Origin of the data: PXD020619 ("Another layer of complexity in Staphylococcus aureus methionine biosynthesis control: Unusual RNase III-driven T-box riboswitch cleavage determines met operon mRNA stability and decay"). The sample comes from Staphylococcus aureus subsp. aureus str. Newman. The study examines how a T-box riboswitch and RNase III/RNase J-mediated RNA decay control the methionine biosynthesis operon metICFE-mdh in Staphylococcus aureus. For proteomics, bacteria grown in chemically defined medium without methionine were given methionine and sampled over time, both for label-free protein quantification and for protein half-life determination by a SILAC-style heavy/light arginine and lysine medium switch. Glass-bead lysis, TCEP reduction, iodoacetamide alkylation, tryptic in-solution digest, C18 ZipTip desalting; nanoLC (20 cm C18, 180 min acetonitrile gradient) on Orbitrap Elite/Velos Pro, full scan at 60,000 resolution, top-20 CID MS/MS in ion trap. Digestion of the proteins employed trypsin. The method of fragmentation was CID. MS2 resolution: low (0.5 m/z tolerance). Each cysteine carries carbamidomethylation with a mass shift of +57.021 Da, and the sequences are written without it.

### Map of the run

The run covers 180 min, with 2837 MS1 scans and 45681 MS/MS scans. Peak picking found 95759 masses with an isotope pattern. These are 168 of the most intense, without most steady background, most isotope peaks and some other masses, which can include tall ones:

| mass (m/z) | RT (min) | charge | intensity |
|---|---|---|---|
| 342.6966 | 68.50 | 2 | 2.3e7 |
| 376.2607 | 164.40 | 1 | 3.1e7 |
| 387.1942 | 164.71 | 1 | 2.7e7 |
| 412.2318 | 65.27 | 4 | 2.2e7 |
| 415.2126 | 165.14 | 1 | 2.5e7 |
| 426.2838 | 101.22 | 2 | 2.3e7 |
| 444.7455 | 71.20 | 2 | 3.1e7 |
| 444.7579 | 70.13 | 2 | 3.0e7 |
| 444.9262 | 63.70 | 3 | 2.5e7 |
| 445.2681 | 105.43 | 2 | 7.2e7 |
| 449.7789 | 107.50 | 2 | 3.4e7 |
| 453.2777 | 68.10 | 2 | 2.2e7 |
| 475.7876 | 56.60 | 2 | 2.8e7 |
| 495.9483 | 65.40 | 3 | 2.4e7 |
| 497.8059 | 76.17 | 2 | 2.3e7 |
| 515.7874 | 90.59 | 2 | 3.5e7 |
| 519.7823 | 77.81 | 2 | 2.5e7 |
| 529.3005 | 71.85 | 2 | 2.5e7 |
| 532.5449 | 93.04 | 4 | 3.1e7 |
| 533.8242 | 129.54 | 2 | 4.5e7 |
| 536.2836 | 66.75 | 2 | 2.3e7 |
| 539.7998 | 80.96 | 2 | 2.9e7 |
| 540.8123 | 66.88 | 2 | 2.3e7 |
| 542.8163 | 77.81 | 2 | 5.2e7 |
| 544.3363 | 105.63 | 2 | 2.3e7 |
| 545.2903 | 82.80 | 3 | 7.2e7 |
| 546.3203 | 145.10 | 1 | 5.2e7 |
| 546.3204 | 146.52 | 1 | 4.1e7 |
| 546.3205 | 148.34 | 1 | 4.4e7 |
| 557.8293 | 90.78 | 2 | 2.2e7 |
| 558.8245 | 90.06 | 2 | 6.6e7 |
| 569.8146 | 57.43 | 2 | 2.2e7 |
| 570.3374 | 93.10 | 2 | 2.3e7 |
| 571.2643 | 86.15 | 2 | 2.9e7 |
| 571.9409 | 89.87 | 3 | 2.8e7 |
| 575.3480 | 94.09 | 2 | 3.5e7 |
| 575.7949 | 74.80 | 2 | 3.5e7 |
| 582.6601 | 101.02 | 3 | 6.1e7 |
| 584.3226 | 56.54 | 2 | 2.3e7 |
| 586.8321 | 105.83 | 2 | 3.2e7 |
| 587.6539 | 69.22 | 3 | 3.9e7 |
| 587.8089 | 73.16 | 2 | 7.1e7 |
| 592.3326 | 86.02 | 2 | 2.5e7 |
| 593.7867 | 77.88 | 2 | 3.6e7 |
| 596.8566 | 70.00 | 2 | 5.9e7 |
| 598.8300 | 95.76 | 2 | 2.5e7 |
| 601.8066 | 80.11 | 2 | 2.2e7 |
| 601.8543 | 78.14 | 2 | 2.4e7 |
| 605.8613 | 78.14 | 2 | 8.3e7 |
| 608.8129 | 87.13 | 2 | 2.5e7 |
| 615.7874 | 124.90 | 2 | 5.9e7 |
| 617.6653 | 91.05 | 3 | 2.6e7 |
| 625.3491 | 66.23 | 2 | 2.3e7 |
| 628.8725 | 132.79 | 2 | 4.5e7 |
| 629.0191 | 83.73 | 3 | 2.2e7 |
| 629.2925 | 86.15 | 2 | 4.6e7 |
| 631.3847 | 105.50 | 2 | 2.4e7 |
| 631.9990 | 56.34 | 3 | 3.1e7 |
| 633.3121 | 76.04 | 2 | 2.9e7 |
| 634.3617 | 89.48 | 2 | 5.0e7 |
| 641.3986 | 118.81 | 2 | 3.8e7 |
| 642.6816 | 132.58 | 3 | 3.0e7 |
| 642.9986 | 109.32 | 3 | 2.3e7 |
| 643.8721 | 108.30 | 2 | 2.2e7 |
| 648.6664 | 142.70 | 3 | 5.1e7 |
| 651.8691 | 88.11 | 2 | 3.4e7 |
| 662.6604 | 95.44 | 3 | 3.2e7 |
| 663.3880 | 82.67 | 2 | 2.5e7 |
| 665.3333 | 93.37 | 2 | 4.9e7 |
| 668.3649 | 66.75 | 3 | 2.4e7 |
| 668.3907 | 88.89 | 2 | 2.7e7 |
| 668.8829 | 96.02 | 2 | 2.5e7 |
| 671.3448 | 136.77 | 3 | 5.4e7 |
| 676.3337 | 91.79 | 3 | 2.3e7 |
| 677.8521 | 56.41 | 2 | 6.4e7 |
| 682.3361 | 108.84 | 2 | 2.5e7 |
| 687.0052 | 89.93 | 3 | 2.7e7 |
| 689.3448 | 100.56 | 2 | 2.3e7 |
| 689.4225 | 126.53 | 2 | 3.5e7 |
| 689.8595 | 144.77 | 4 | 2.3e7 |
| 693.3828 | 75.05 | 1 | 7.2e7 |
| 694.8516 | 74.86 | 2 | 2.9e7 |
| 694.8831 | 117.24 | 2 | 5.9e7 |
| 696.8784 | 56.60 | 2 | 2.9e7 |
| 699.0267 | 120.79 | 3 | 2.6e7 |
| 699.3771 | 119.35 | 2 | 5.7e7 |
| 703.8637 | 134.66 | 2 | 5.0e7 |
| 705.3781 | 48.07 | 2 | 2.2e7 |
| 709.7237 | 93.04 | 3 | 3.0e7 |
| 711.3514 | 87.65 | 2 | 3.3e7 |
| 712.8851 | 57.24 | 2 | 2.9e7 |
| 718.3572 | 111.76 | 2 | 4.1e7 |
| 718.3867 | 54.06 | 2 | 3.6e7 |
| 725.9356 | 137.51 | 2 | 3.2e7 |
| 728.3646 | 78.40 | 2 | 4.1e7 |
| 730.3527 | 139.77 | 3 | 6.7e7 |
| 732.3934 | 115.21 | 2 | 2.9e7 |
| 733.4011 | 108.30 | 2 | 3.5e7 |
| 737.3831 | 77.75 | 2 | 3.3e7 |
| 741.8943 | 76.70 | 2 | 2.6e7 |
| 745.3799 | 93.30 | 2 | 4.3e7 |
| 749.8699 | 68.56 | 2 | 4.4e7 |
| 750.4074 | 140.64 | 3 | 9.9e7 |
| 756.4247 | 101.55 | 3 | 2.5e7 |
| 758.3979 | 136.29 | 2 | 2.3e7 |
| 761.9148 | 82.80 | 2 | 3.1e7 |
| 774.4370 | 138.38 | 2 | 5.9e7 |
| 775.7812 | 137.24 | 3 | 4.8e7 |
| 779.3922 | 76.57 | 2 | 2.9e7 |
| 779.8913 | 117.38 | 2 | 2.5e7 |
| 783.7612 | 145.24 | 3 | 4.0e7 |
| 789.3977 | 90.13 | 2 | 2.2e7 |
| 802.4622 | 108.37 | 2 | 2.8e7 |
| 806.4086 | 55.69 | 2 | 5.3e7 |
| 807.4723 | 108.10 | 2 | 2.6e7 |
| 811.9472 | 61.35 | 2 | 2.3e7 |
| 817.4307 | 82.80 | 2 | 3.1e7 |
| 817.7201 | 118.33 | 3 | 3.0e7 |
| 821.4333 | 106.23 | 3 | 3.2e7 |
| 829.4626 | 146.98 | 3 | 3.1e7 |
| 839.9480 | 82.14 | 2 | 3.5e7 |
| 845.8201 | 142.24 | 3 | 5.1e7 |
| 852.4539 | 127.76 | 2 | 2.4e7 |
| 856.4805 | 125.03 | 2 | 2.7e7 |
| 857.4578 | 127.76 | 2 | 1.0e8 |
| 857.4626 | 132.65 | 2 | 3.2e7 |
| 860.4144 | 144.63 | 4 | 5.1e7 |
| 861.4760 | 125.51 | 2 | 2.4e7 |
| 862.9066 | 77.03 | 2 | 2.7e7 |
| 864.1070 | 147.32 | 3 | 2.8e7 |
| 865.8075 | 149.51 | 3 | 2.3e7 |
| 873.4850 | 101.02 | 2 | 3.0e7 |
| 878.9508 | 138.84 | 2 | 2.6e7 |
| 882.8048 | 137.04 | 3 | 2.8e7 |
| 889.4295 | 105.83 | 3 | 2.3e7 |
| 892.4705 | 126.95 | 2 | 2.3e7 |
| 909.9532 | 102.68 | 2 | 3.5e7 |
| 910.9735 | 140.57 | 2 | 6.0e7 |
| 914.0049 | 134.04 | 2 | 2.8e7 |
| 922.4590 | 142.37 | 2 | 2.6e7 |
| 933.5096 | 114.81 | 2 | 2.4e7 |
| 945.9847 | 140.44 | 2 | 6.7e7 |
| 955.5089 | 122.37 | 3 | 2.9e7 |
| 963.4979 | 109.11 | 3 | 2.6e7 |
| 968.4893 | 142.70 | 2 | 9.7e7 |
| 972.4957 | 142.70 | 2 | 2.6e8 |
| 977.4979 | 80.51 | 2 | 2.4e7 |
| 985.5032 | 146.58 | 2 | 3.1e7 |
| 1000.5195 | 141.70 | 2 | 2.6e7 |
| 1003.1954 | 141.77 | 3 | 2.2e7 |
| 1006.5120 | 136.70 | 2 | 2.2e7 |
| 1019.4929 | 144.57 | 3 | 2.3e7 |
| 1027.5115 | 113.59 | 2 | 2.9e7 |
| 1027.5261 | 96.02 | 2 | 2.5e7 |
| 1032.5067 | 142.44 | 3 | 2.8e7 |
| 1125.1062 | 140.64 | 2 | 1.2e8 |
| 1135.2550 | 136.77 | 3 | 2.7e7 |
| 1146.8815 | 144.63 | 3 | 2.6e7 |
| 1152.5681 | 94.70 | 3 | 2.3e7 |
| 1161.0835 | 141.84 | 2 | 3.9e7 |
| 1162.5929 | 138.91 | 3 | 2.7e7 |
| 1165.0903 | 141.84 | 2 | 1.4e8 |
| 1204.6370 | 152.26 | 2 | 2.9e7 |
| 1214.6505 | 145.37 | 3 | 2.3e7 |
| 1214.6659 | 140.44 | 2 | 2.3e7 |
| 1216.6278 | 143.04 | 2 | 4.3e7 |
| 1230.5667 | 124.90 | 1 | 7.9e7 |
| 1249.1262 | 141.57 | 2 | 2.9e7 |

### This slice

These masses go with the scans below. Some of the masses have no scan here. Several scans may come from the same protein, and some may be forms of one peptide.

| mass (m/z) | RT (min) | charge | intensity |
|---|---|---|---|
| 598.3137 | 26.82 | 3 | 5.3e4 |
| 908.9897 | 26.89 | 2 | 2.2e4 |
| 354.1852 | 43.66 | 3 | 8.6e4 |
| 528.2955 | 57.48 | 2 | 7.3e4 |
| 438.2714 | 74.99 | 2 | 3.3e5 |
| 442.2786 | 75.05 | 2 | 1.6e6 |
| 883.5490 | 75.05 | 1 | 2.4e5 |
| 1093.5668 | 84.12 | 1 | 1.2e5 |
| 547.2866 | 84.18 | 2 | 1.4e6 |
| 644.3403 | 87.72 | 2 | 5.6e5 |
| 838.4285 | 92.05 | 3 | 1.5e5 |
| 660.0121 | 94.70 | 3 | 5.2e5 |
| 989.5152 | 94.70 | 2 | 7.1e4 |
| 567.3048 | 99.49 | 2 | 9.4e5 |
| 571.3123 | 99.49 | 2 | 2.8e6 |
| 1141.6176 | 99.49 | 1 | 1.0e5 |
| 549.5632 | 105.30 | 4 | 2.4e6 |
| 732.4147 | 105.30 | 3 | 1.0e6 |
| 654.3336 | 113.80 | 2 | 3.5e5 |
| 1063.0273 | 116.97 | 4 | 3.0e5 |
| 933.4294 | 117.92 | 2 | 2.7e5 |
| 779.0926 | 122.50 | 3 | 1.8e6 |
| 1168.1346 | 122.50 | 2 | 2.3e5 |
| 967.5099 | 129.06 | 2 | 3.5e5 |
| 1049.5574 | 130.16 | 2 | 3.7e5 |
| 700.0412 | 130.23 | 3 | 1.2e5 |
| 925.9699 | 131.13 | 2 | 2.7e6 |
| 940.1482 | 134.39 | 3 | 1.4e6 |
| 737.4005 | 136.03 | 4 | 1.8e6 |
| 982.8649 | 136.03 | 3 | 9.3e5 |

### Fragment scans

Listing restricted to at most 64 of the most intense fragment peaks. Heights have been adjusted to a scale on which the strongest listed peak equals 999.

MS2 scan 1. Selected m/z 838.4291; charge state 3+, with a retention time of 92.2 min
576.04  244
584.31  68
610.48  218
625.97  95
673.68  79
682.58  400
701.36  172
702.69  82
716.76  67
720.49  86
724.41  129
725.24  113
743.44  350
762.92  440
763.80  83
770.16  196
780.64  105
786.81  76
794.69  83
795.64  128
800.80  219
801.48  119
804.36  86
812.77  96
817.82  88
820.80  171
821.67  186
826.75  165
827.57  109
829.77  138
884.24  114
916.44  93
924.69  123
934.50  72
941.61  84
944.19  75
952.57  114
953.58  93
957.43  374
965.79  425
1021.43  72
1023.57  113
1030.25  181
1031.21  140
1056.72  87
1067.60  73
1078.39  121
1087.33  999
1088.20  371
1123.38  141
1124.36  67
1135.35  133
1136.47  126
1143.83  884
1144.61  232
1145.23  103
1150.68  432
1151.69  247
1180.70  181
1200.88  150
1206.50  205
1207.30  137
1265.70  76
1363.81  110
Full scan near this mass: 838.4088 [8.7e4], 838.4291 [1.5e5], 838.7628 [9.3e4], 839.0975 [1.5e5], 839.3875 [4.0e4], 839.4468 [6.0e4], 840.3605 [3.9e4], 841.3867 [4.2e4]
Explained peaks: y5 (610.48); y6 (724.41); y8 (924.69); y10 (1150.68); y10 2+ (576.04); y11 (1265.70); y12 2+ (701.36); y13 2+ (770.16); y14 2+ (826.75); y15 2+ (884.24); y16 2+ (965.79); y17 2+ (1030.25); y18 2+ (1087.33); y19 2+ (1143.83); y19 3+ (762.92); y20 2+ (1200.88); b5 (584.31); b11 (1363.81); b11 2+ (682.58); b13 2+ (795.64); b16 2+ (952.57); b19 2+ (1123.38); b8-H2O (957.43); y10 M+1 (1151.69)
Sequences that fit:
1. ININEYDIHK(+8.01)DPESLNPMINK(+8.01)	0.99
From: Uncharacterized protein (NWMN_0518, A0A0H3K765)

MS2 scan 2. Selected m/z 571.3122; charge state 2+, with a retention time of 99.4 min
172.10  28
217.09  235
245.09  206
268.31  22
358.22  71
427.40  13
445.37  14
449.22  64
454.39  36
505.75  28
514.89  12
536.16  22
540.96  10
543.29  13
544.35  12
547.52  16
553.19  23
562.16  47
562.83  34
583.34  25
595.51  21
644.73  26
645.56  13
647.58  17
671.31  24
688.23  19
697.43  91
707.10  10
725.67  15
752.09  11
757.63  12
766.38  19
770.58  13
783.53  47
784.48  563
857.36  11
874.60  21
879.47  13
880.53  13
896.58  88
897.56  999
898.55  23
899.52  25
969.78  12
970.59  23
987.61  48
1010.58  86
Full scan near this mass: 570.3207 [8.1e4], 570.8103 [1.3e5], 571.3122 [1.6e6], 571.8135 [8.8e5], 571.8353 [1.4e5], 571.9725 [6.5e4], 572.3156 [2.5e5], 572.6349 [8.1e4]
Explained peaks: y2 (268.31); y3 (454.39); y4 (583.34); y5 (697.43); y6 (784.48); y7 (897.56); y7 2+ (449.22); y8 (1010.58); y8 2+ (505.75); b2 (245.09); b3 (358.22); b7 (874.60); b8 (987.61); b6-NH3 (671.31); b8-NH3 (970.59); a2 (217.09); y7 M+1 (898.55)
Sequences that fit:
1. MLISNEWLK(+8.01)	0.99
From: Phenylalanine--tRNA ligase beta subunit (pheT, P67040)

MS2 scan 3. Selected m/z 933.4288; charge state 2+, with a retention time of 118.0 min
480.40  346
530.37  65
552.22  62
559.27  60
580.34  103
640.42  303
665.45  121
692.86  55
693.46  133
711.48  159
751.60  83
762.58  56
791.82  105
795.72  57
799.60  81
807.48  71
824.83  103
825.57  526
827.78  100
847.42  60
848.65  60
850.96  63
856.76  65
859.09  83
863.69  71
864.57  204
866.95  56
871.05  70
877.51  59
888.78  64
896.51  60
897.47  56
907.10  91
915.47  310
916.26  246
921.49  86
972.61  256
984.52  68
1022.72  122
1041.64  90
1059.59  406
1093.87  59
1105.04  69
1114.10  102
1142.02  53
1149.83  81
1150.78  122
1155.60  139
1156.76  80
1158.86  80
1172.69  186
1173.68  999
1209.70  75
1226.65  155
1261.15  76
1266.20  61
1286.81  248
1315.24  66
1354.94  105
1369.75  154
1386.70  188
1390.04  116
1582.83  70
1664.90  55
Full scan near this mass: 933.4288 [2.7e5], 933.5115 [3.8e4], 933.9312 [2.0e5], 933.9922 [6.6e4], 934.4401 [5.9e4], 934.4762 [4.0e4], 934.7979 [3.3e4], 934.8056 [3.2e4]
Explained peaks: y4 (480.40); y5 (640.42); y6 (711.48); y7 (825.57); y8 (972.61); y9 (1059.59); y9 2+ (530.37); y10 (1173.68); y11 (1286.81); b4 (580.34); b6 (807.48); b9 (1155.60); b10 (1226.65); b11 (1386.70); b13 (1582.83); b7-NH3 (877.51); b10-NH3 (1209.70); b14-NH3 (1664.90); a4 (552.22); a5 (665.45); b5 or y6-H2O (693.46); b8 or y9-H2O (1041.64); b9 M+1 (1156.76)
Sequences that fit:
1. YDDWINSFNACPVVR(+10.01)	0.99
From: Uncharacterized protein (NWMN_0518, A0A0H3K765)

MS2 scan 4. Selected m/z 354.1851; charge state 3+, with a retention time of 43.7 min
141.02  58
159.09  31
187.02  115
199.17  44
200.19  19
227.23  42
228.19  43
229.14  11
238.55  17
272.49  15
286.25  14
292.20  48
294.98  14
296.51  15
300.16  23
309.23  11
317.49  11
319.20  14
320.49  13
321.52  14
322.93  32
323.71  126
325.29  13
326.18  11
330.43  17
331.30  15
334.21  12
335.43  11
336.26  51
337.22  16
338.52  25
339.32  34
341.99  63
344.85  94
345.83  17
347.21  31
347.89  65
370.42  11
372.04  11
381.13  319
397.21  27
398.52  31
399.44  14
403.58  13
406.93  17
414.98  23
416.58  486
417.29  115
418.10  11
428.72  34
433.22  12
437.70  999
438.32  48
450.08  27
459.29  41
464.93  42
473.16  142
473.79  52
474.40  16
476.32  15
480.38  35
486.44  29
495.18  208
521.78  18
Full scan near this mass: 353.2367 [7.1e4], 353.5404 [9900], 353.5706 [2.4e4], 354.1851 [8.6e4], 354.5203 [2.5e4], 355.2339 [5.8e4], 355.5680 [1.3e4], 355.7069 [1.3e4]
Explained peaks: y3 (339.32); y6 2+ (323.71); y7 2+ (381.13); y8 2+ (437.70); y9 2+ (495.18); b2 (187.02); b3 (300.16); b4-H2O (397.21); a2 (159.09)
Sequences that fit:
1. ADIDGLHPGR(+10.01)	0.99
From: Phenylalanine--tRNA ligase beta subunit (pheT, P67040)

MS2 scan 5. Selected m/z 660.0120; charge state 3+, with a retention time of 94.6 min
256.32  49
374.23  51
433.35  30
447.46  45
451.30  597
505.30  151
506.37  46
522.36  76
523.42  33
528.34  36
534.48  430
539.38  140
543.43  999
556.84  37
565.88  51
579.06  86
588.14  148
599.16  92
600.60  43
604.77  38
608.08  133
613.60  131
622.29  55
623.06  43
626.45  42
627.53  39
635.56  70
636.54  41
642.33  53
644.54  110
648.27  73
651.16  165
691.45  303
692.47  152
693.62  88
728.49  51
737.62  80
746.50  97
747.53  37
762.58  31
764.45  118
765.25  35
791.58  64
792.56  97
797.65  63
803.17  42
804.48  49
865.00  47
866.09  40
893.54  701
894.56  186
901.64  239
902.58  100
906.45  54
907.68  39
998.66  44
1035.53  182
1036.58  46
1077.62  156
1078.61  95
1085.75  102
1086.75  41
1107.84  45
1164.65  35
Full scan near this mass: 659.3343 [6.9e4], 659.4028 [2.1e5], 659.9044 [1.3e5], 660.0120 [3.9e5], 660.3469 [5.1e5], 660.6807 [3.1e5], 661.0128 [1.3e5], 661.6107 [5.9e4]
Explained peaks: y3 (374.23); y4 (505.30); y5 (691.45); y6 (804.48); y7 (901.64); y9 (1085.75); y9 2+ (543.43); y10 2+ (608.08); b4 (451.30); b8 (893.54); b8 2+ (447.46); b10 (1077.62); b10 2+ (539.38); b11 2+ (588.14); b12 2+ (644.54); b13 2+ (737.62); b14 2+ (803.17); y9-H2O 2+ (534.48); b4-H2O (433.35); b7-H2O (746.50); b11-H2O 2+ (579.06); b13-H2O 2+ (728.49); a5 (522.36); b7 or y13 2+ (764.45); y4 M+1 (506.37); y5 M+1 (692.47); b7-H2O M+1 (747.53); b8 M+1 (894.56); b10 M+1 (1078.61); y9 M+1 (1086.75)
Sequences that fit:
1. VVHDVTIEPSPIWMQAR	0.99
From: Phenylalanine--tRNA ligase beta subunit (pheT, P67040)

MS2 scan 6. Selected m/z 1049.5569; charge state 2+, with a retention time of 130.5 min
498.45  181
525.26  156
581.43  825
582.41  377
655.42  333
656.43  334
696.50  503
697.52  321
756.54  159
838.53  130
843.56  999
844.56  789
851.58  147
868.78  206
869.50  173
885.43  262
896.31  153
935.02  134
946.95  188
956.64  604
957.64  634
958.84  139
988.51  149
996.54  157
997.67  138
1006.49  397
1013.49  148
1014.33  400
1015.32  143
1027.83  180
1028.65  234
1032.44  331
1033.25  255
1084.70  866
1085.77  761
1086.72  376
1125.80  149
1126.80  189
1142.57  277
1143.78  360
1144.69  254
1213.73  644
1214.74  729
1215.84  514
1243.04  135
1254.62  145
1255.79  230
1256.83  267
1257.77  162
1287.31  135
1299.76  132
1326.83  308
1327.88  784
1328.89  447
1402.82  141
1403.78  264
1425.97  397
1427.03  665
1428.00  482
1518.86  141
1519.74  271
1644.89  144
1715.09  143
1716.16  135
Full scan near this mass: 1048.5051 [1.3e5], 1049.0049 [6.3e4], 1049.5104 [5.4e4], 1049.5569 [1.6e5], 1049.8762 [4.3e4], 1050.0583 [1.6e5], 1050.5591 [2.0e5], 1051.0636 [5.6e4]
Explained peaks: y5 (581.43); y6 (696.50); y7 (843.56); y8 (956.64); y10 (1084.70); y11 (1213.73); y12 (1326.83); y13 (1425.97); b8 (885.43); b11 (1142.57); b12 (1255.79); b13 (1402.82); b6-H2O (655.42); b6-NH3 (656.43); b9-H2O (996.54); y5 M+1 (582.41)
Sequences that fit:
1. EQTSNIVIEGAIFDPVSIR(+10.01)	0.99
From: Phenylalanine--tRNA ligase beta subunit (pheT, P67040)

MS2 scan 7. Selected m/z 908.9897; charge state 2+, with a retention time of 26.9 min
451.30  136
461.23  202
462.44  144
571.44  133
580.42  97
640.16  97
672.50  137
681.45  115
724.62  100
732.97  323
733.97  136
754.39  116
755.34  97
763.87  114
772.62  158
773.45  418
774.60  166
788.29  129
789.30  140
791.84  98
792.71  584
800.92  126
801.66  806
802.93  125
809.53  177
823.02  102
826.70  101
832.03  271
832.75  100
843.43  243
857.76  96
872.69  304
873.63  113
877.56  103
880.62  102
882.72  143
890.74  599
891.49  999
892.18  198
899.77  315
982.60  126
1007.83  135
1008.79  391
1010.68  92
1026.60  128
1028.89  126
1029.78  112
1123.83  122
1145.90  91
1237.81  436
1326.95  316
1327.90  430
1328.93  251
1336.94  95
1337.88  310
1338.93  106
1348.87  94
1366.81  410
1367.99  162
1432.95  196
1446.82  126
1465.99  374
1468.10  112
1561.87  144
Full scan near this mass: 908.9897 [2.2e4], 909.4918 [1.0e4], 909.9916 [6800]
Explained peaks: y5 (571.44); y6 (672.50); y7 (773.45); y8 (872.69); y9 (1008.79); y10 (1123.83); y11 (1237.81); y12 (1366.81); y13 (1465.99); y14 2+ (801.66); b4 (451.30); b5 (580.42); b7 (809.53); b10 (1145.90); b13 (1432.95); b14 (1561.87); y12-H2O (1348.87); prec-H2O 2+ (899.77); y7 M+1 (774.60); y8 M+1 (873.63); y12 M+1 (1367.99)
Sequences that fit:
1. NTK(+8.01)VENDK(+8.01)VTTSVETK(+8.01)	0.99
From: Lytic regulatory protein (NWMN_2051, A0A0H3KE71)

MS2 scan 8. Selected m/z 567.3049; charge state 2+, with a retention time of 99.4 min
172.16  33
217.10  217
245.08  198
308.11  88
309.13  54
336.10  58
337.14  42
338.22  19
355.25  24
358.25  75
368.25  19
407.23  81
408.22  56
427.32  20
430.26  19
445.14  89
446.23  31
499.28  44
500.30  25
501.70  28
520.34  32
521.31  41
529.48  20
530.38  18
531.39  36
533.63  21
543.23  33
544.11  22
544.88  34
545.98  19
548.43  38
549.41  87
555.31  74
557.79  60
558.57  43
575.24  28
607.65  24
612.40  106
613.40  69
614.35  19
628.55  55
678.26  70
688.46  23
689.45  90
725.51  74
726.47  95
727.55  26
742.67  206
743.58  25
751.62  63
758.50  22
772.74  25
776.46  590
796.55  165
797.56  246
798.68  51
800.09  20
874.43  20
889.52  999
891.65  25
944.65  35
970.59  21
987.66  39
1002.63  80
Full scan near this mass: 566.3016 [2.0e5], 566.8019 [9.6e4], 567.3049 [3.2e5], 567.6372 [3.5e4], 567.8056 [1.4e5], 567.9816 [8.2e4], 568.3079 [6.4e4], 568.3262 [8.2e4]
Against scan 2, this peptide measures about 8.01 Da lighter. The peaks in common include that scan's b2, b3, b7 and b8. Shifted by that mass: scan 2's y5 to 689.45, y6 to 776.46, y7 to 889.52, y8 to 1002.63.
Explained peaks: y5 (689.45); y6 (776.46); y7 (889.52); y8 (1002.63); b2 (245.08); b3 (358.25); b6 (688.46); b7 (874.43); b8 (987.66); y6-H2O (758.50); b4-H2O (427.32); b8-NH3 (970.59); a2 (217.10); b4 or y7 2+ (445.14)
Sequences that fit:
1. MLISNEWLK	0.99
From: Phenylalanine--tRNA ligase beta subunit (pheT, P67040)

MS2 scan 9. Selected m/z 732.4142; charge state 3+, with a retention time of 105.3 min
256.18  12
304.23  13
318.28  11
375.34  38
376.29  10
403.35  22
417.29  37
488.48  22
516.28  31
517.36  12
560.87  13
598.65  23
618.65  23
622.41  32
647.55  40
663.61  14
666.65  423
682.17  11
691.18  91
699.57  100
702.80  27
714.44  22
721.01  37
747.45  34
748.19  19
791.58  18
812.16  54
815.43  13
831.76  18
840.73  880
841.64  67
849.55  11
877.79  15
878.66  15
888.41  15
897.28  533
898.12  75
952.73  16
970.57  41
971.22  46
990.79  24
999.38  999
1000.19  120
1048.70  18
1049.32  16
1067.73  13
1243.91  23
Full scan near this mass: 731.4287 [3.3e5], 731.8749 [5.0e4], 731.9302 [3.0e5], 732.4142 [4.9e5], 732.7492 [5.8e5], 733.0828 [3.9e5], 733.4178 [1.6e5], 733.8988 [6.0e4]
Explained peaks: y11 (1243.91); y11 2+ (622.41); y12 2+ (691.18); y13 2+ (747.45); y14 2+ (812.16); y15 2+ (840.73); y16 2+ (897.28); y16 3+ (598.65); y17 2+ (970.57); y17 3+ (647.55); y18 2+ (999.38); y18 3+ (666.65); y19 3+ (699.57); b4 (403.35); a4 (375.34); a5 (488.48)
Sequences that fit:
1. VVGFIGELHPILAADNDLK(+8.01)R(+10.01)	0.99
From: a variant or close relative of Phenylalanine--tRNA ligase beta subunit (pheT, P67040)

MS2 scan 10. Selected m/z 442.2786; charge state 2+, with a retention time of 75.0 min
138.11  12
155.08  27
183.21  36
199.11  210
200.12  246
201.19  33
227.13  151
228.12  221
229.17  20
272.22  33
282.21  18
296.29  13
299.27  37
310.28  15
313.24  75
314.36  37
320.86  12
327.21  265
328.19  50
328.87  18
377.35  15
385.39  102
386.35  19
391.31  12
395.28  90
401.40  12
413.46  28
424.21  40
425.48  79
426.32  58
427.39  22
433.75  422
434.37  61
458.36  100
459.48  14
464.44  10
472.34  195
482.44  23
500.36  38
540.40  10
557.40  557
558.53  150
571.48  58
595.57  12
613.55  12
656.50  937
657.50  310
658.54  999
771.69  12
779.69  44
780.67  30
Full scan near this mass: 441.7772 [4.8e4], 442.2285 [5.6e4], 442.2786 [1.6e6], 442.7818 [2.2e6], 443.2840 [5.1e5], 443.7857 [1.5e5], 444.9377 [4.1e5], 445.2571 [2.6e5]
Explained peaks: y1 (155.08); y4 (458.36); y5 (557.40); y6 (656.50); y7 2+ (385.39); b2 (228.12); b3 (327.21); b4 (426.32); a2 (200.12); a3 (299.27); prec-H2O 2+ (433.75); b4 M+1 (427.39); y4 M+1 (459.48); y5 M+1 (558.53); y6 M+1 (657.50)
Sequences that fit:
1. NLVVGFVK(+8.01)	0.99
From: Phenylalanine--tRNA ligase beta subunit (pheT, P67040)

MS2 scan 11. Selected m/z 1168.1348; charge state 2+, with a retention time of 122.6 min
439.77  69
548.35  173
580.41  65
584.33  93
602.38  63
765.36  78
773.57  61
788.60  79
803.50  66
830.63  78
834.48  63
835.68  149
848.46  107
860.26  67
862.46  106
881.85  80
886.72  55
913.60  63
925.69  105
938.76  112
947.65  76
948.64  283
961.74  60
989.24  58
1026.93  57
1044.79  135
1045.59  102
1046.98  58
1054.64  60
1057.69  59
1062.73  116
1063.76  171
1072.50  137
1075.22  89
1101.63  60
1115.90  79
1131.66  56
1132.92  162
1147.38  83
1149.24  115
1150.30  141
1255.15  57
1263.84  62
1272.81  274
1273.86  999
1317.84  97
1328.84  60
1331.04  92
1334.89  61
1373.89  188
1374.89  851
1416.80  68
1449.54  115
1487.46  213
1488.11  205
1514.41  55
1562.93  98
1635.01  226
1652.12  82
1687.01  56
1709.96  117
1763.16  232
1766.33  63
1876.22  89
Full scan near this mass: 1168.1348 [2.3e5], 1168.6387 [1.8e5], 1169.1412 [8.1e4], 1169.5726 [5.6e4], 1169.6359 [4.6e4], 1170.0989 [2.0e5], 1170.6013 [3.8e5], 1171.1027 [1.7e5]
Explained peaks: y4 (548.35); y7 (835.68); y8 (948.64); y9 (1063.76); y11 (1273.86); y12 (1374.89); y13 (1488.11); y14 (1635.01); y16 (1763.16); y17 (1876.22); y17 2+ (938.76); y20 2+ (1075.22); b9 (848.46); b10 (961.74); b11 (1062.73); b13 (1272.81); b9-H2O (830.63); b11-H2O (1044.79); a7 (602.38); a12 (1131.66)
Sequences that fit:
1. VSSGELGAFITPIDITADK(+8.01)INR(+10.01)	0.99
From: Phenylalanine--tRNA ligase beta subunit (pheT, P67040)

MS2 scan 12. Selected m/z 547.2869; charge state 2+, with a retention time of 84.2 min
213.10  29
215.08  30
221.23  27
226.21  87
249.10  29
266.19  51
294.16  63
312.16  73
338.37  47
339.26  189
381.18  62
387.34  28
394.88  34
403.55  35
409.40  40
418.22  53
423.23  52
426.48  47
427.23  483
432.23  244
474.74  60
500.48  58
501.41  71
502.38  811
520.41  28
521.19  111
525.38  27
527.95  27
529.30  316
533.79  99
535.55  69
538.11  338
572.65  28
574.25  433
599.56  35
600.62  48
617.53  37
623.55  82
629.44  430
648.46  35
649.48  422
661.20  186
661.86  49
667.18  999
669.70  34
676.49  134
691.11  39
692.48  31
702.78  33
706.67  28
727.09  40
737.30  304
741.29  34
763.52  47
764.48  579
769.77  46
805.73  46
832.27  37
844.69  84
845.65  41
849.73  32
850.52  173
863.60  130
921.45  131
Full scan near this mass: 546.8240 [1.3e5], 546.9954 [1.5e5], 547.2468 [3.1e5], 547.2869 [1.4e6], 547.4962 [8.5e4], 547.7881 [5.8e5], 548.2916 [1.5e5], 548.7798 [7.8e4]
Explained peaks: y2 (226.21); y3 (339.26); y4 (502.38); y5 (649.48); y6 (764.48); y7 (863.60); y7 2+ (432.23); b2-H2O (213.10); b3-H2O (312.16); b4-H2O (427.23); b5-H2O (574.25); b6-H2O (737.30); b7-H2O (850.52); b8-H2O (921.45); prec-H2O 2+ (538.11)
Sequences that fit:
1. ETVDFYLAK(+8.01)	0.99
From: Phenylalanine--tRNA ligase beta subunit (pheT, P67040)

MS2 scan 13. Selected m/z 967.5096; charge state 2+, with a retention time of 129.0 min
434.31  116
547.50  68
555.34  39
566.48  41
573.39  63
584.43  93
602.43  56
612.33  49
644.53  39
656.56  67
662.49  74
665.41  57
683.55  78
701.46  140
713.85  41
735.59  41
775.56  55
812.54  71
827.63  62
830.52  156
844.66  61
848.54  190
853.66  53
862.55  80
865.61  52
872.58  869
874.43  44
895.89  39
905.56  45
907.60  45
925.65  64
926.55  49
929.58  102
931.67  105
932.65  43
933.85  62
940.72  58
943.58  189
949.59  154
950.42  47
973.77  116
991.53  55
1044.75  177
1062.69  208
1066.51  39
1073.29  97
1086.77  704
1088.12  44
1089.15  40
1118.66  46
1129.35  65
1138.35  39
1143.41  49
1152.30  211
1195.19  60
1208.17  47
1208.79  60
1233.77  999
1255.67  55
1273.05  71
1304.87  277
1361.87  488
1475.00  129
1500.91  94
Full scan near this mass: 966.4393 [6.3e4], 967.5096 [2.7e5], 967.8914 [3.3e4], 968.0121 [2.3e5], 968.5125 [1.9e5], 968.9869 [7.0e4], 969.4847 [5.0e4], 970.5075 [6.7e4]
Relative to scan 11, the neutral mass is about 401.25 Da lighter. The peaks in common include that scan's b9 and b11. Moved by the same mass: scan 11's y7 to 434.31 (y4 here), y8 to 547.50 (y5 here), y9 to 662.49 (y6 here), y11 to 872.58 (y8 here), y12 to 973.77 (y9 here).
Explained peaks: y4 (434.31); y5 (547.50); y6 (662.49); y7 (775.56); y8 (872.58); y9 (973.77); y10 (1086.77); y11 (1233.77); y12 (1304.87); y13 (1361.87); y14 (1475.00); b6 (573.39); b8 (701.46); b9 (848.54); b11 (1062.69); b15 (1500.91); b6-H2O (555.34); b7-H2O (612.33); b8-H2O (683.55); b9-H2O (830.52); b10-H2O (943.58); b11-H2O (1044.75); a7 (602.43)
Sequences that fit:
1. VSSGELGAFITPIDITADK	0.99
From: Phenylalanine--tRNA ligase beta subunit (pheT, P67040)

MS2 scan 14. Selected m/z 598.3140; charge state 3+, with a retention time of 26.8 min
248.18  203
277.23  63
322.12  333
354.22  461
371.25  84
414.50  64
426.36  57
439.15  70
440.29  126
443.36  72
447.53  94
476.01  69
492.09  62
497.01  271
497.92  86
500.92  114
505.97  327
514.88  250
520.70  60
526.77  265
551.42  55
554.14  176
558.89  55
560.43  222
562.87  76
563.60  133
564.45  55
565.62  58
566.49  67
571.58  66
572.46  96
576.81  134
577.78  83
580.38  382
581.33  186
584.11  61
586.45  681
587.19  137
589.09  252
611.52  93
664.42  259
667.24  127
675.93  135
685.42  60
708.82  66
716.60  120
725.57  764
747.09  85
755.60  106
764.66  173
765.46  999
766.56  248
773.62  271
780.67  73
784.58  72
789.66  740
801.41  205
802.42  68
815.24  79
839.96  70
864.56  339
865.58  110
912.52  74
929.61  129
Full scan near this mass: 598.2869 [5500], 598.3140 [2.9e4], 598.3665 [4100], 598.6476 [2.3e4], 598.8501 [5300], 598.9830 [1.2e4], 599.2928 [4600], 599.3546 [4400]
Explained peaks: y2 (248.18); y6 (664.42); y7 (765.46); y8 (864.56); y9 2+ (497.01); y11 2+ (611.52); y12 2+ (675.93); y13 2+ (725.57); y14 2+ (789.66); y14 3+ (526.77); y15 2+ (839.96); b4 (443.36); b5 (572.46); b7 (801.41); b8 (929.61); b9 2+ (514.88); b13 2+ (708.82); b14 2+ (773.62); y13-H2O 2+ (716.60); b4-NH3 (426.36); b8-NH3 (912.52); b9-H2O 2+ (505.97); b14-H2O 2+ (764.66); y7 M+1 (766.56); b7 M+1 (802.42); y8 M+1 (865.58)
Sequences that fit:
1. NTKVENDKVTTSVETK	0.99
From: Lytic regulatory protein (NWMN_2051, A0A0H3KE71)

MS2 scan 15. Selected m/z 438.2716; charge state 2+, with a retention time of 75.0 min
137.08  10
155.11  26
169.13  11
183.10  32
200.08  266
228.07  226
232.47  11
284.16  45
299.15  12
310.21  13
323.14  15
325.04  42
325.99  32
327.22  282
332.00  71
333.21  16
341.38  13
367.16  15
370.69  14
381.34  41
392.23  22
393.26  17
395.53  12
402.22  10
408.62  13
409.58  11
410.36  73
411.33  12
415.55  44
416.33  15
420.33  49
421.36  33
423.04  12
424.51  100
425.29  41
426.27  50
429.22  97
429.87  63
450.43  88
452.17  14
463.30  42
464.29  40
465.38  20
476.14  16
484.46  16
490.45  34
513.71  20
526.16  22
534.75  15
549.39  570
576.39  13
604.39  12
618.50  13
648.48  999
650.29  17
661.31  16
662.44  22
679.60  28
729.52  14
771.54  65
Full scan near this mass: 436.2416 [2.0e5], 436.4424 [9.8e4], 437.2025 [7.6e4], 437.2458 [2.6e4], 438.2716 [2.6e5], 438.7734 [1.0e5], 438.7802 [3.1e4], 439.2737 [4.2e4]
Relative to scan 10, the neutral mass is about 8.01 Da lighter. The peaks in common include scan 10's b2, b3 and b4. Shifted by that mass, divided by the ion's charge: scan 10's y4 to 450.43, y5 to 549.39, y6 to 648.48, y7 2+ to 381.34.
Explained peaks: y4 (450.43); y5 (549.39); y6 (648.48); y7 2+ (381.34); b2 (228.07); b3 (327.22); b4 (426.27); a2 (200.08); prec-H2O 2+ (429.22)
Sequences that fit:
1. NLVVGFVK	0.99
From: Phenylalanine--tRNA ligase beta subunit (pheT, P67040)

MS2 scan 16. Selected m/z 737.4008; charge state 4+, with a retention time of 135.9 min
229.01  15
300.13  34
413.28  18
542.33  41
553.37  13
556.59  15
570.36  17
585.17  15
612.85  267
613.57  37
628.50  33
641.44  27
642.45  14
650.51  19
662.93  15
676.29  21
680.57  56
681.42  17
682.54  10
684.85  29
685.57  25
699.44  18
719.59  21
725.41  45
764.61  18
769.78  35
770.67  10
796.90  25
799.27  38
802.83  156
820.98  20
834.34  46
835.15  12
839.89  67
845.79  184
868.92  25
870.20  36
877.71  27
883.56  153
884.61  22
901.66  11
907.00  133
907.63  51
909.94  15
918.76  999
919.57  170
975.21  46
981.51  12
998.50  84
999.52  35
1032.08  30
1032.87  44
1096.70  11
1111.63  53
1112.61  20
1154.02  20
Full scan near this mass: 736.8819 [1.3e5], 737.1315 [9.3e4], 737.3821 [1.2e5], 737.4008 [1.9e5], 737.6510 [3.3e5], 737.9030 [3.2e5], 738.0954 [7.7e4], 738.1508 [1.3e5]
Explained peaks: y12 2+ (628.50); y17 2+ (870.20); y18 2+ (918.76); y18 3+ (612.85); y19 2+ (975.21); y20 2+ (1032.08); y23 3+ (802.83); y24 3+ (845.79); y25 3+ (883.56); y26 3+ (907.00); b3 (300.13); b5 (542.33); b6 (641.44); b9 (998.50); b10 (1111.63); b6 M+1 (642.45); b9 M+1 (999.52); b10 M+1 (1112.61)
Sequences that fit:
1. DIALEVDQNIPAADLLSTIHAHGGNILK(+8.01)	0.99
From: Phenylalanine--tRNA ligase beta subunit (pheT, P67040)

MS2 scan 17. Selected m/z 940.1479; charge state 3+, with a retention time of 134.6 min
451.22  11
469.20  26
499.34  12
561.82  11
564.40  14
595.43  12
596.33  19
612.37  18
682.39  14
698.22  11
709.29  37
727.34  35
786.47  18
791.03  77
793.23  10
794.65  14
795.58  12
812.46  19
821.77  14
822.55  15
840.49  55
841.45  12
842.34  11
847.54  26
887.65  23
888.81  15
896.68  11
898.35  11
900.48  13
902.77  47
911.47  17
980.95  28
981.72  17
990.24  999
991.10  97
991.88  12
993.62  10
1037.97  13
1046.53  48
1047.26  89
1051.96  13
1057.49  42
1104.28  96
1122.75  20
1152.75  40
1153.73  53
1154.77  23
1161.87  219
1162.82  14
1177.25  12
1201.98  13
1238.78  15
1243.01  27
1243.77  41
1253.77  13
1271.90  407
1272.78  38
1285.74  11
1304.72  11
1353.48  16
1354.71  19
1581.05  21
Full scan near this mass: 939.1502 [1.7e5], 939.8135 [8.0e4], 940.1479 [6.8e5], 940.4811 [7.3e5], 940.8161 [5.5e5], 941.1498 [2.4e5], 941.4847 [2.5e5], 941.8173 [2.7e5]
Explained peaks: y8 (887.65); y14 (1581.05); y14 2+ (791.03); y15 2+ (847.54); y18 2+ (990.24); y19 2+ (1046.53); y20 2+ (1104.28); y21 2+ (1161.87); y23 2+ (1271.90); y24 3+ (902.77); b6 (727.34); b7 (840.49); y21-H2O 2+ (1152.75); b7 M+1 (841.45); y8 M+1 (888.81)
Sequences that fit:
1. IYGYDDIPSTLPVFDK(+8.01)VTSGQLTDR(+10.01)	0.99
From: Phenylalanine--tRNA ligase beta subunit (pheT, P67040)

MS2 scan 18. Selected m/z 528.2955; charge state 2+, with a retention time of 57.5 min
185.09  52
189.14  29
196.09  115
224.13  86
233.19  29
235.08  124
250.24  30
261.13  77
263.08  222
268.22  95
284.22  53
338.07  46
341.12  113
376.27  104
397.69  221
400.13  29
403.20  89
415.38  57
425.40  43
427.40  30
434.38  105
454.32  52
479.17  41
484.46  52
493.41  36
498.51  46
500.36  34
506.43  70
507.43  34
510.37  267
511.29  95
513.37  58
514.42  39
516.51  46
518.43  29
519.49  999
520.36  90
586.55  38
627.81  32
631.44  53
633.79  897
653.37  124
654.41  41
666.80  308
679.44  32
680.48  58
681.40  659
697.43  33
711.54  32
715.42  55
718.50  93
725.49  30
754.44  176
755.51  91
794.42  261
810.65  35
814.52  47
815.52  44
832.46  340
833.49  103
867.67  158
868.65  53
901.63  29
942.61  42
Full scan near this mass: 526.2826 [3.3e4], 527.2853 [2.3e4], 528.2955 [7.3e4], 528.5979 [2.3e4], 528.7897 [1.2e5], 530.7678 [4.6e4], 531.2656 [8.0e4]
Explained peaks: y3 (341.12); y4 (454.32); y5 2+ (263.08); y6 (653.37); y7 (754.44); y8 (867.67); y8 2+ (434.38); b2 (189.14); b4 (403.20); b7 (715.42); b3-H2O (284.22); b7-H2O (697.43); prec-H2O 2+ (519.49); y6 M+1 (654.41); y7 M+1 (755.51); y8 M+1 (868.65)
Sequences that fit:
1. STLTQALADK(+8.01)	0.99
From: Uncharacterized protein (NWMN_0518, A0A0H3K765)

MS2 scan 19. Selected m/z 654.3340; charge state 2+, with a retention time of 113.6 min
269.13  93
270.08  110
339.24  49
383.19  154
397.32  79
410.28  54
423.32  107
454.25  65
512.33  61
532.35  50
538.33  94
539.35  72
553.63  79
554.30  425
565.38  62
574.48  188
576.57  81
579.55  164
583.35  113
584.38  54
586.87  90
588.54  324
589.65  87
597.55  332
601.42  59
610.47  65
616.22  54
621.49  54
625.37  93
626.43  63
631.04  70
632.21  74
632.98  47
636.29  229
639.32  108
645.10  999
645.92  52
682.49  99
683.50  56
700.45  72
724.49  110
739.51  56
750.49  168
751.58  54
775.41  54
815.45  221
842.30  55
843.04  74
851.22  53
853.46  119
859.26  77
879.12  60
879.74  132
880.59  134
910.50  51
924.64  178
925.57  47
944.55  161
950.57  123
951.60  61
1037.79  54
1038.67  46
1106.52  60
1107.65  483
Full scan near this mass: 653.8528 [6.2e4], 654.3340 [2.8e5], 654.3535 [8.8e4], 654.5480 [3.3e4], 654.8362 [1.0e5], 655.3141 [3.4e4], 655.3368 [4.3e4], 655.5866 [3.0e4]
Explained peaks: y5 (601.42); y6 (700.45); y7 (815.45); y8 (944.55); y9 (1107.65); y9 2+ (554.30); y5-H2O (583.35); y6-H2O (682.49); prec-H2O 2+ (645.10)
Sequences that fit:
1. SIYEDVDIFAK(+8.01)	0.99
From: Uncharacterized protein (NWMN_0518, A0A0H3K765)

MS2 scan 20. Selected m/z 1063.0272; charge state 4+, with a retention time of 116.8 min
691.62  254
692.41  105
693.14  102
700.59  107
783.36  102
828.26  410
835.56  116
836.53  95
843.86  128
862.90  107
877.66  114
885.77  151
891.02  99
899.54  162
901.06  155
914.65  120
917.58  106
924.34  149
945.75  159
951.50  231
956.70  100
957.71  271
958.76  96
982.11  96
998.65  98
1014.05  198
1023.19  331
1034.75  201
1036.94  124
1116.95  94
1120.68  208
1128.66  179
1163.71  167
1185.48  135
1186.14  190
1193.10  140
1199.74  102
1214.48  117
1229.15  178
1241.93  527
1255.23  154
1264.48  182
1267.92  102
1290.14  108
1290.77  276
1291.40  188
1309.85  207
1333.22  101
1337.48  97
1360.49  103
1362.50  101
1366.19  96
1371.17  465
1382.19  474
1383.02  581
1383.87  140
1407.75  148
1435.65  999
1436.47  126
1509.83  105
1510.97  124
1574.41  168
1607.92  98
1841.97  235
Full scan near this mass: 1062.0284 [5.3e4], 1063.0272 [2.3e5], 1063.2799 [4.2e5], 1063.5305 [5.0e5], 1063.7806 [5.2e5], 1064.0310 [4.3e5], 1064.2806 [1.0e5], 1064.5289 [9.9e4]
Explained peaks: y6 (700.59); y8 (885.77); y9 (956.70); y13 (1382.19); y13 2+ (691.62); y15 (1509.83); y24 2+ (1290.14); b8 (899.54); b9 (998.65); b20 2+ (1120.68)
Sequences that fit:
1. HPDADK(+8.01)LNVCQVDIGEDEPVQIVCGAPNVDAGQYVIVAK(+8.01)	0.90
From: Phenylalanine--tRNA ligase beta subunit (pheT, P67040)

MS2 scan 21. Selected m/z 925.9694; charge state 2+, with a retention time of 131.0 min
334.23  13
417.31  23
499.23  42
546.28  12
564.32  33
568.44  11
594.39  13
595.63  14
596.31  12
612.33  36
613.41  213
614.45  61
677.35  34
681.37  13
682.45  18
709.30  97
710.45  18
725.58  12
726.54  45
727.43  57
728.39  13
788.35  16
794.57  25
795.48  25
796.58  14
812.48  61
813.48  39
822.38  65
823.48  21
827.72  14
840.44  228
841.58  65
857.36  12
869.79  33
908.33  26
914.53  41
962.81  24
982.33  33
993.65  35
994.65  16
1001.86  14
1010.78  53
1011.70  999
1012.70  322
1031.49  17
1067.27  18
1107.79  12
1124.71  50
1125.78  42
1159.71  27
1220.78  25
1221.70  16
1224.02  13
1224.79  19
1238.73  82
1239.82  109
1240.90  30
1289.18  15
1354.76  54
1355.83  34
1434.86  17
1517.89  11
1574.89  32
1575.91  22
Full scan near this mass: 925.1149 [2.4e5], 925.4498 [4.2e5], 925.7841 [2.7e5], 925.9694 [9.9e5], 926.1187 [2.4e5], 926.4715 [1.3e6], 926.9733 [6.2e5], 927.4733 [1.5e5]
Against scan 17, the neutral mass is about 967.50 Da lighter. Shared peaks include scan 17's b6 and b7. Shifted by that mass: scan 17's y14 to 613.41 (y5 here).
Explained peaks: y3 (417.31); y5 (613.41); y6 (726.54); y8 (914.53); y9 (1011.70); y10 (1124.71); y11 (1239.82); y12 (1354.76); y14 (1574.89); b5 (612.33); b6 (727.43); b7 (840.44); b11 (1238.73); y9-H2O (993.65); b5-H2O (594.39); b6-H2O (709.30); b7-H2O (822.38); b11-H2O (1220.78); a7 (812.48); y5 M+1 (614.45); b6-H2O M+1 (710.45); b6 M+1 (728.39); b7 M+1 (841.58); y9 M+1 (1012.70); y10 M+1 (1125.78); y11 M+1 (1240.90); y12 M+1 (1355.83); y14 M+1 (1575.91)
Sequences that fit:
1. IYGYDDIPSTLPVFDK(+8.01)	0.99
From: Phenylalanine--tRNA ligase beta subunit (pheT, P67040)

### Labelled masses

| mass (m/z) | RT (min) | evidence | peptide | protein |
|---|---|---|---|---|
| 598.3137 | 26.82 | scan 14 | NTKVENDKVTTSVETK | Lytic regulatory protein (A0A0H3KE71) |
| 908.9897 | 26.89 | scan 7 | NTK(+8.01)VENDK(+8.01)VTTSVETK(+8.01) | Lytic regulatory protein (A0A0H3KE71) |
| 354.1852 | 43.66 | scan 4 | ADIDGLHPGR(+10.01) | pheT |
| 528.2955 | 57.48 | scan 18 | STLTQALADK(+8.01) | Uncharacterized protein (A0A0H3K765) |
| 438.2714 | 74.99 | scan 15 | NLVVGFVK | pheT |
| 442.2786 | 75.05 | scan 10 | NLVVGFVK(+8.01) | pheT |
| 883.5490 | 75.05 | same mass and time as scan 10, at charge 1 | NLVVGFVK(+8.01) | pheT |
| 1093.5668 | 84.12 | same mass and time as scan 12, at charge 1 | ETVDFYLAK(+8.01) | pheT |
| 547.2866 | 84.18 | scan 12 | ETVDFYLAK(+8.01) | pheT |
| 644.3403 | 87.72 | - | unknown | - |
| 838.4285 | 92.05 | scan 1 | ININEYDIHK(+8.01)DPESLNPMINK(+8.01) | Uncharacterized protein (A0A0H3K765) |
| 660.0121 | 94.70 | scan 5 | VVHDVTIEPSPIWMQAR | pheT |
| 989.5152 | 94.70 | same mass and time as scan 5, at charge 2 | VVHDVTIEPSPIWMQAR | pheT |
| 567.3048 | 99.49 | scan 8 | MLISNEWLK | pheT |
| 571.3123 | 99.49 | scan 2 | MLISNEWLK(+8.01) | pheT |
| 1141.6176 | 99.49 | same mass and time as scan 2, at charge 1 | MLISNEWLK(+8.01) | pheT |
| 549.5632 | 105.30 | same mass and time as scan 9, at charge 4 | VVGFIGELHPILAADNDLK(+8.01)R(+10.01) | a variant or close relative of pheT |
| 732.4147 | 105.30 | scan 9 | VVGFIGELHPILAADNDLK(+8.01)R(+10.01) | a variant or close relative of pheT |
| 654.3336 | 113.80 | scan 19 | SIYEDVDIFAK(+8.01) | Uncharacterized protein (A0A0H3K765) |
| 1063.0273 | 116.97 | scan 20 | HPDADK(+8.01)LNVCQVDIGEDEPVQIVCGAPNVDAGQYVIVAK(+8.01) | pheT |
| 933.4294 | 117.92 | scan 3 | YDDWINSFNACPVVR(+10.01) | Uncharacterized protein (A0A0H3K765) |
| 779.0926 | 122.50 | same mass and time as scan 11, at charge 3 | VSSGELGAFITPIDITADK(+8.01)INR(+10.01) | pheT |
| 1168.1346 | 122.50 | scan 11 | VSSGELGAFITPIDITADK(+8.01)INR(+10.01) | pheT |
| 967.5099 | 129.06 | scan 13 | VSSGELGAFITPIDITADK | pheT |
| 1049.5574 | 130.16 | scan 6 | EQTSNIVIEGAIFDPVSIR(+10.01) | pheT |
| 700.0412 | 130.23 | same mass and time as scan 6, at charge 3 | EQTSNIVIEGAIFDPVSIR(+10.01) | pheT |
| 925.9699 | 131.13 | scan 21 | IYGYDDIPSTLPVFDK(+8.01) | pheT |
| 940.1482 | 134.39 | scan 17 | IYGYDDIPSTLPVFDK(+8.01)VTSGQLTDR(+10.01) | pheT |
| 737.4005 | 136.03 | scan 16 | DIALEVDQNIPAADLLSTIHAHGGNILK(+8.01) | pheT |
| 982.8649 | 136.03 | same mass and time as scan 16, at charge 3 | DIALEVDQNIPAADLLSTIHAHGGNILK(+8.01) | pheT |

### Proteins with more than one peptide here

- Scans 1, 3, 18 and 19: 4 peptides of Uncharacterized protein (NWMN_0518, A0A0H3K765). These scans cover residues 23-32, 89-99 and 171-206 of its 220 residues.
- Scans 2, 4, 5, 6, 8, 9, 10, 11, 12, 13, 15, 16, 17, 20 and 21: 13 peptides of Phenylalanine--tRNA ligase beta subunit (pheT, P67040) or of its close relatives.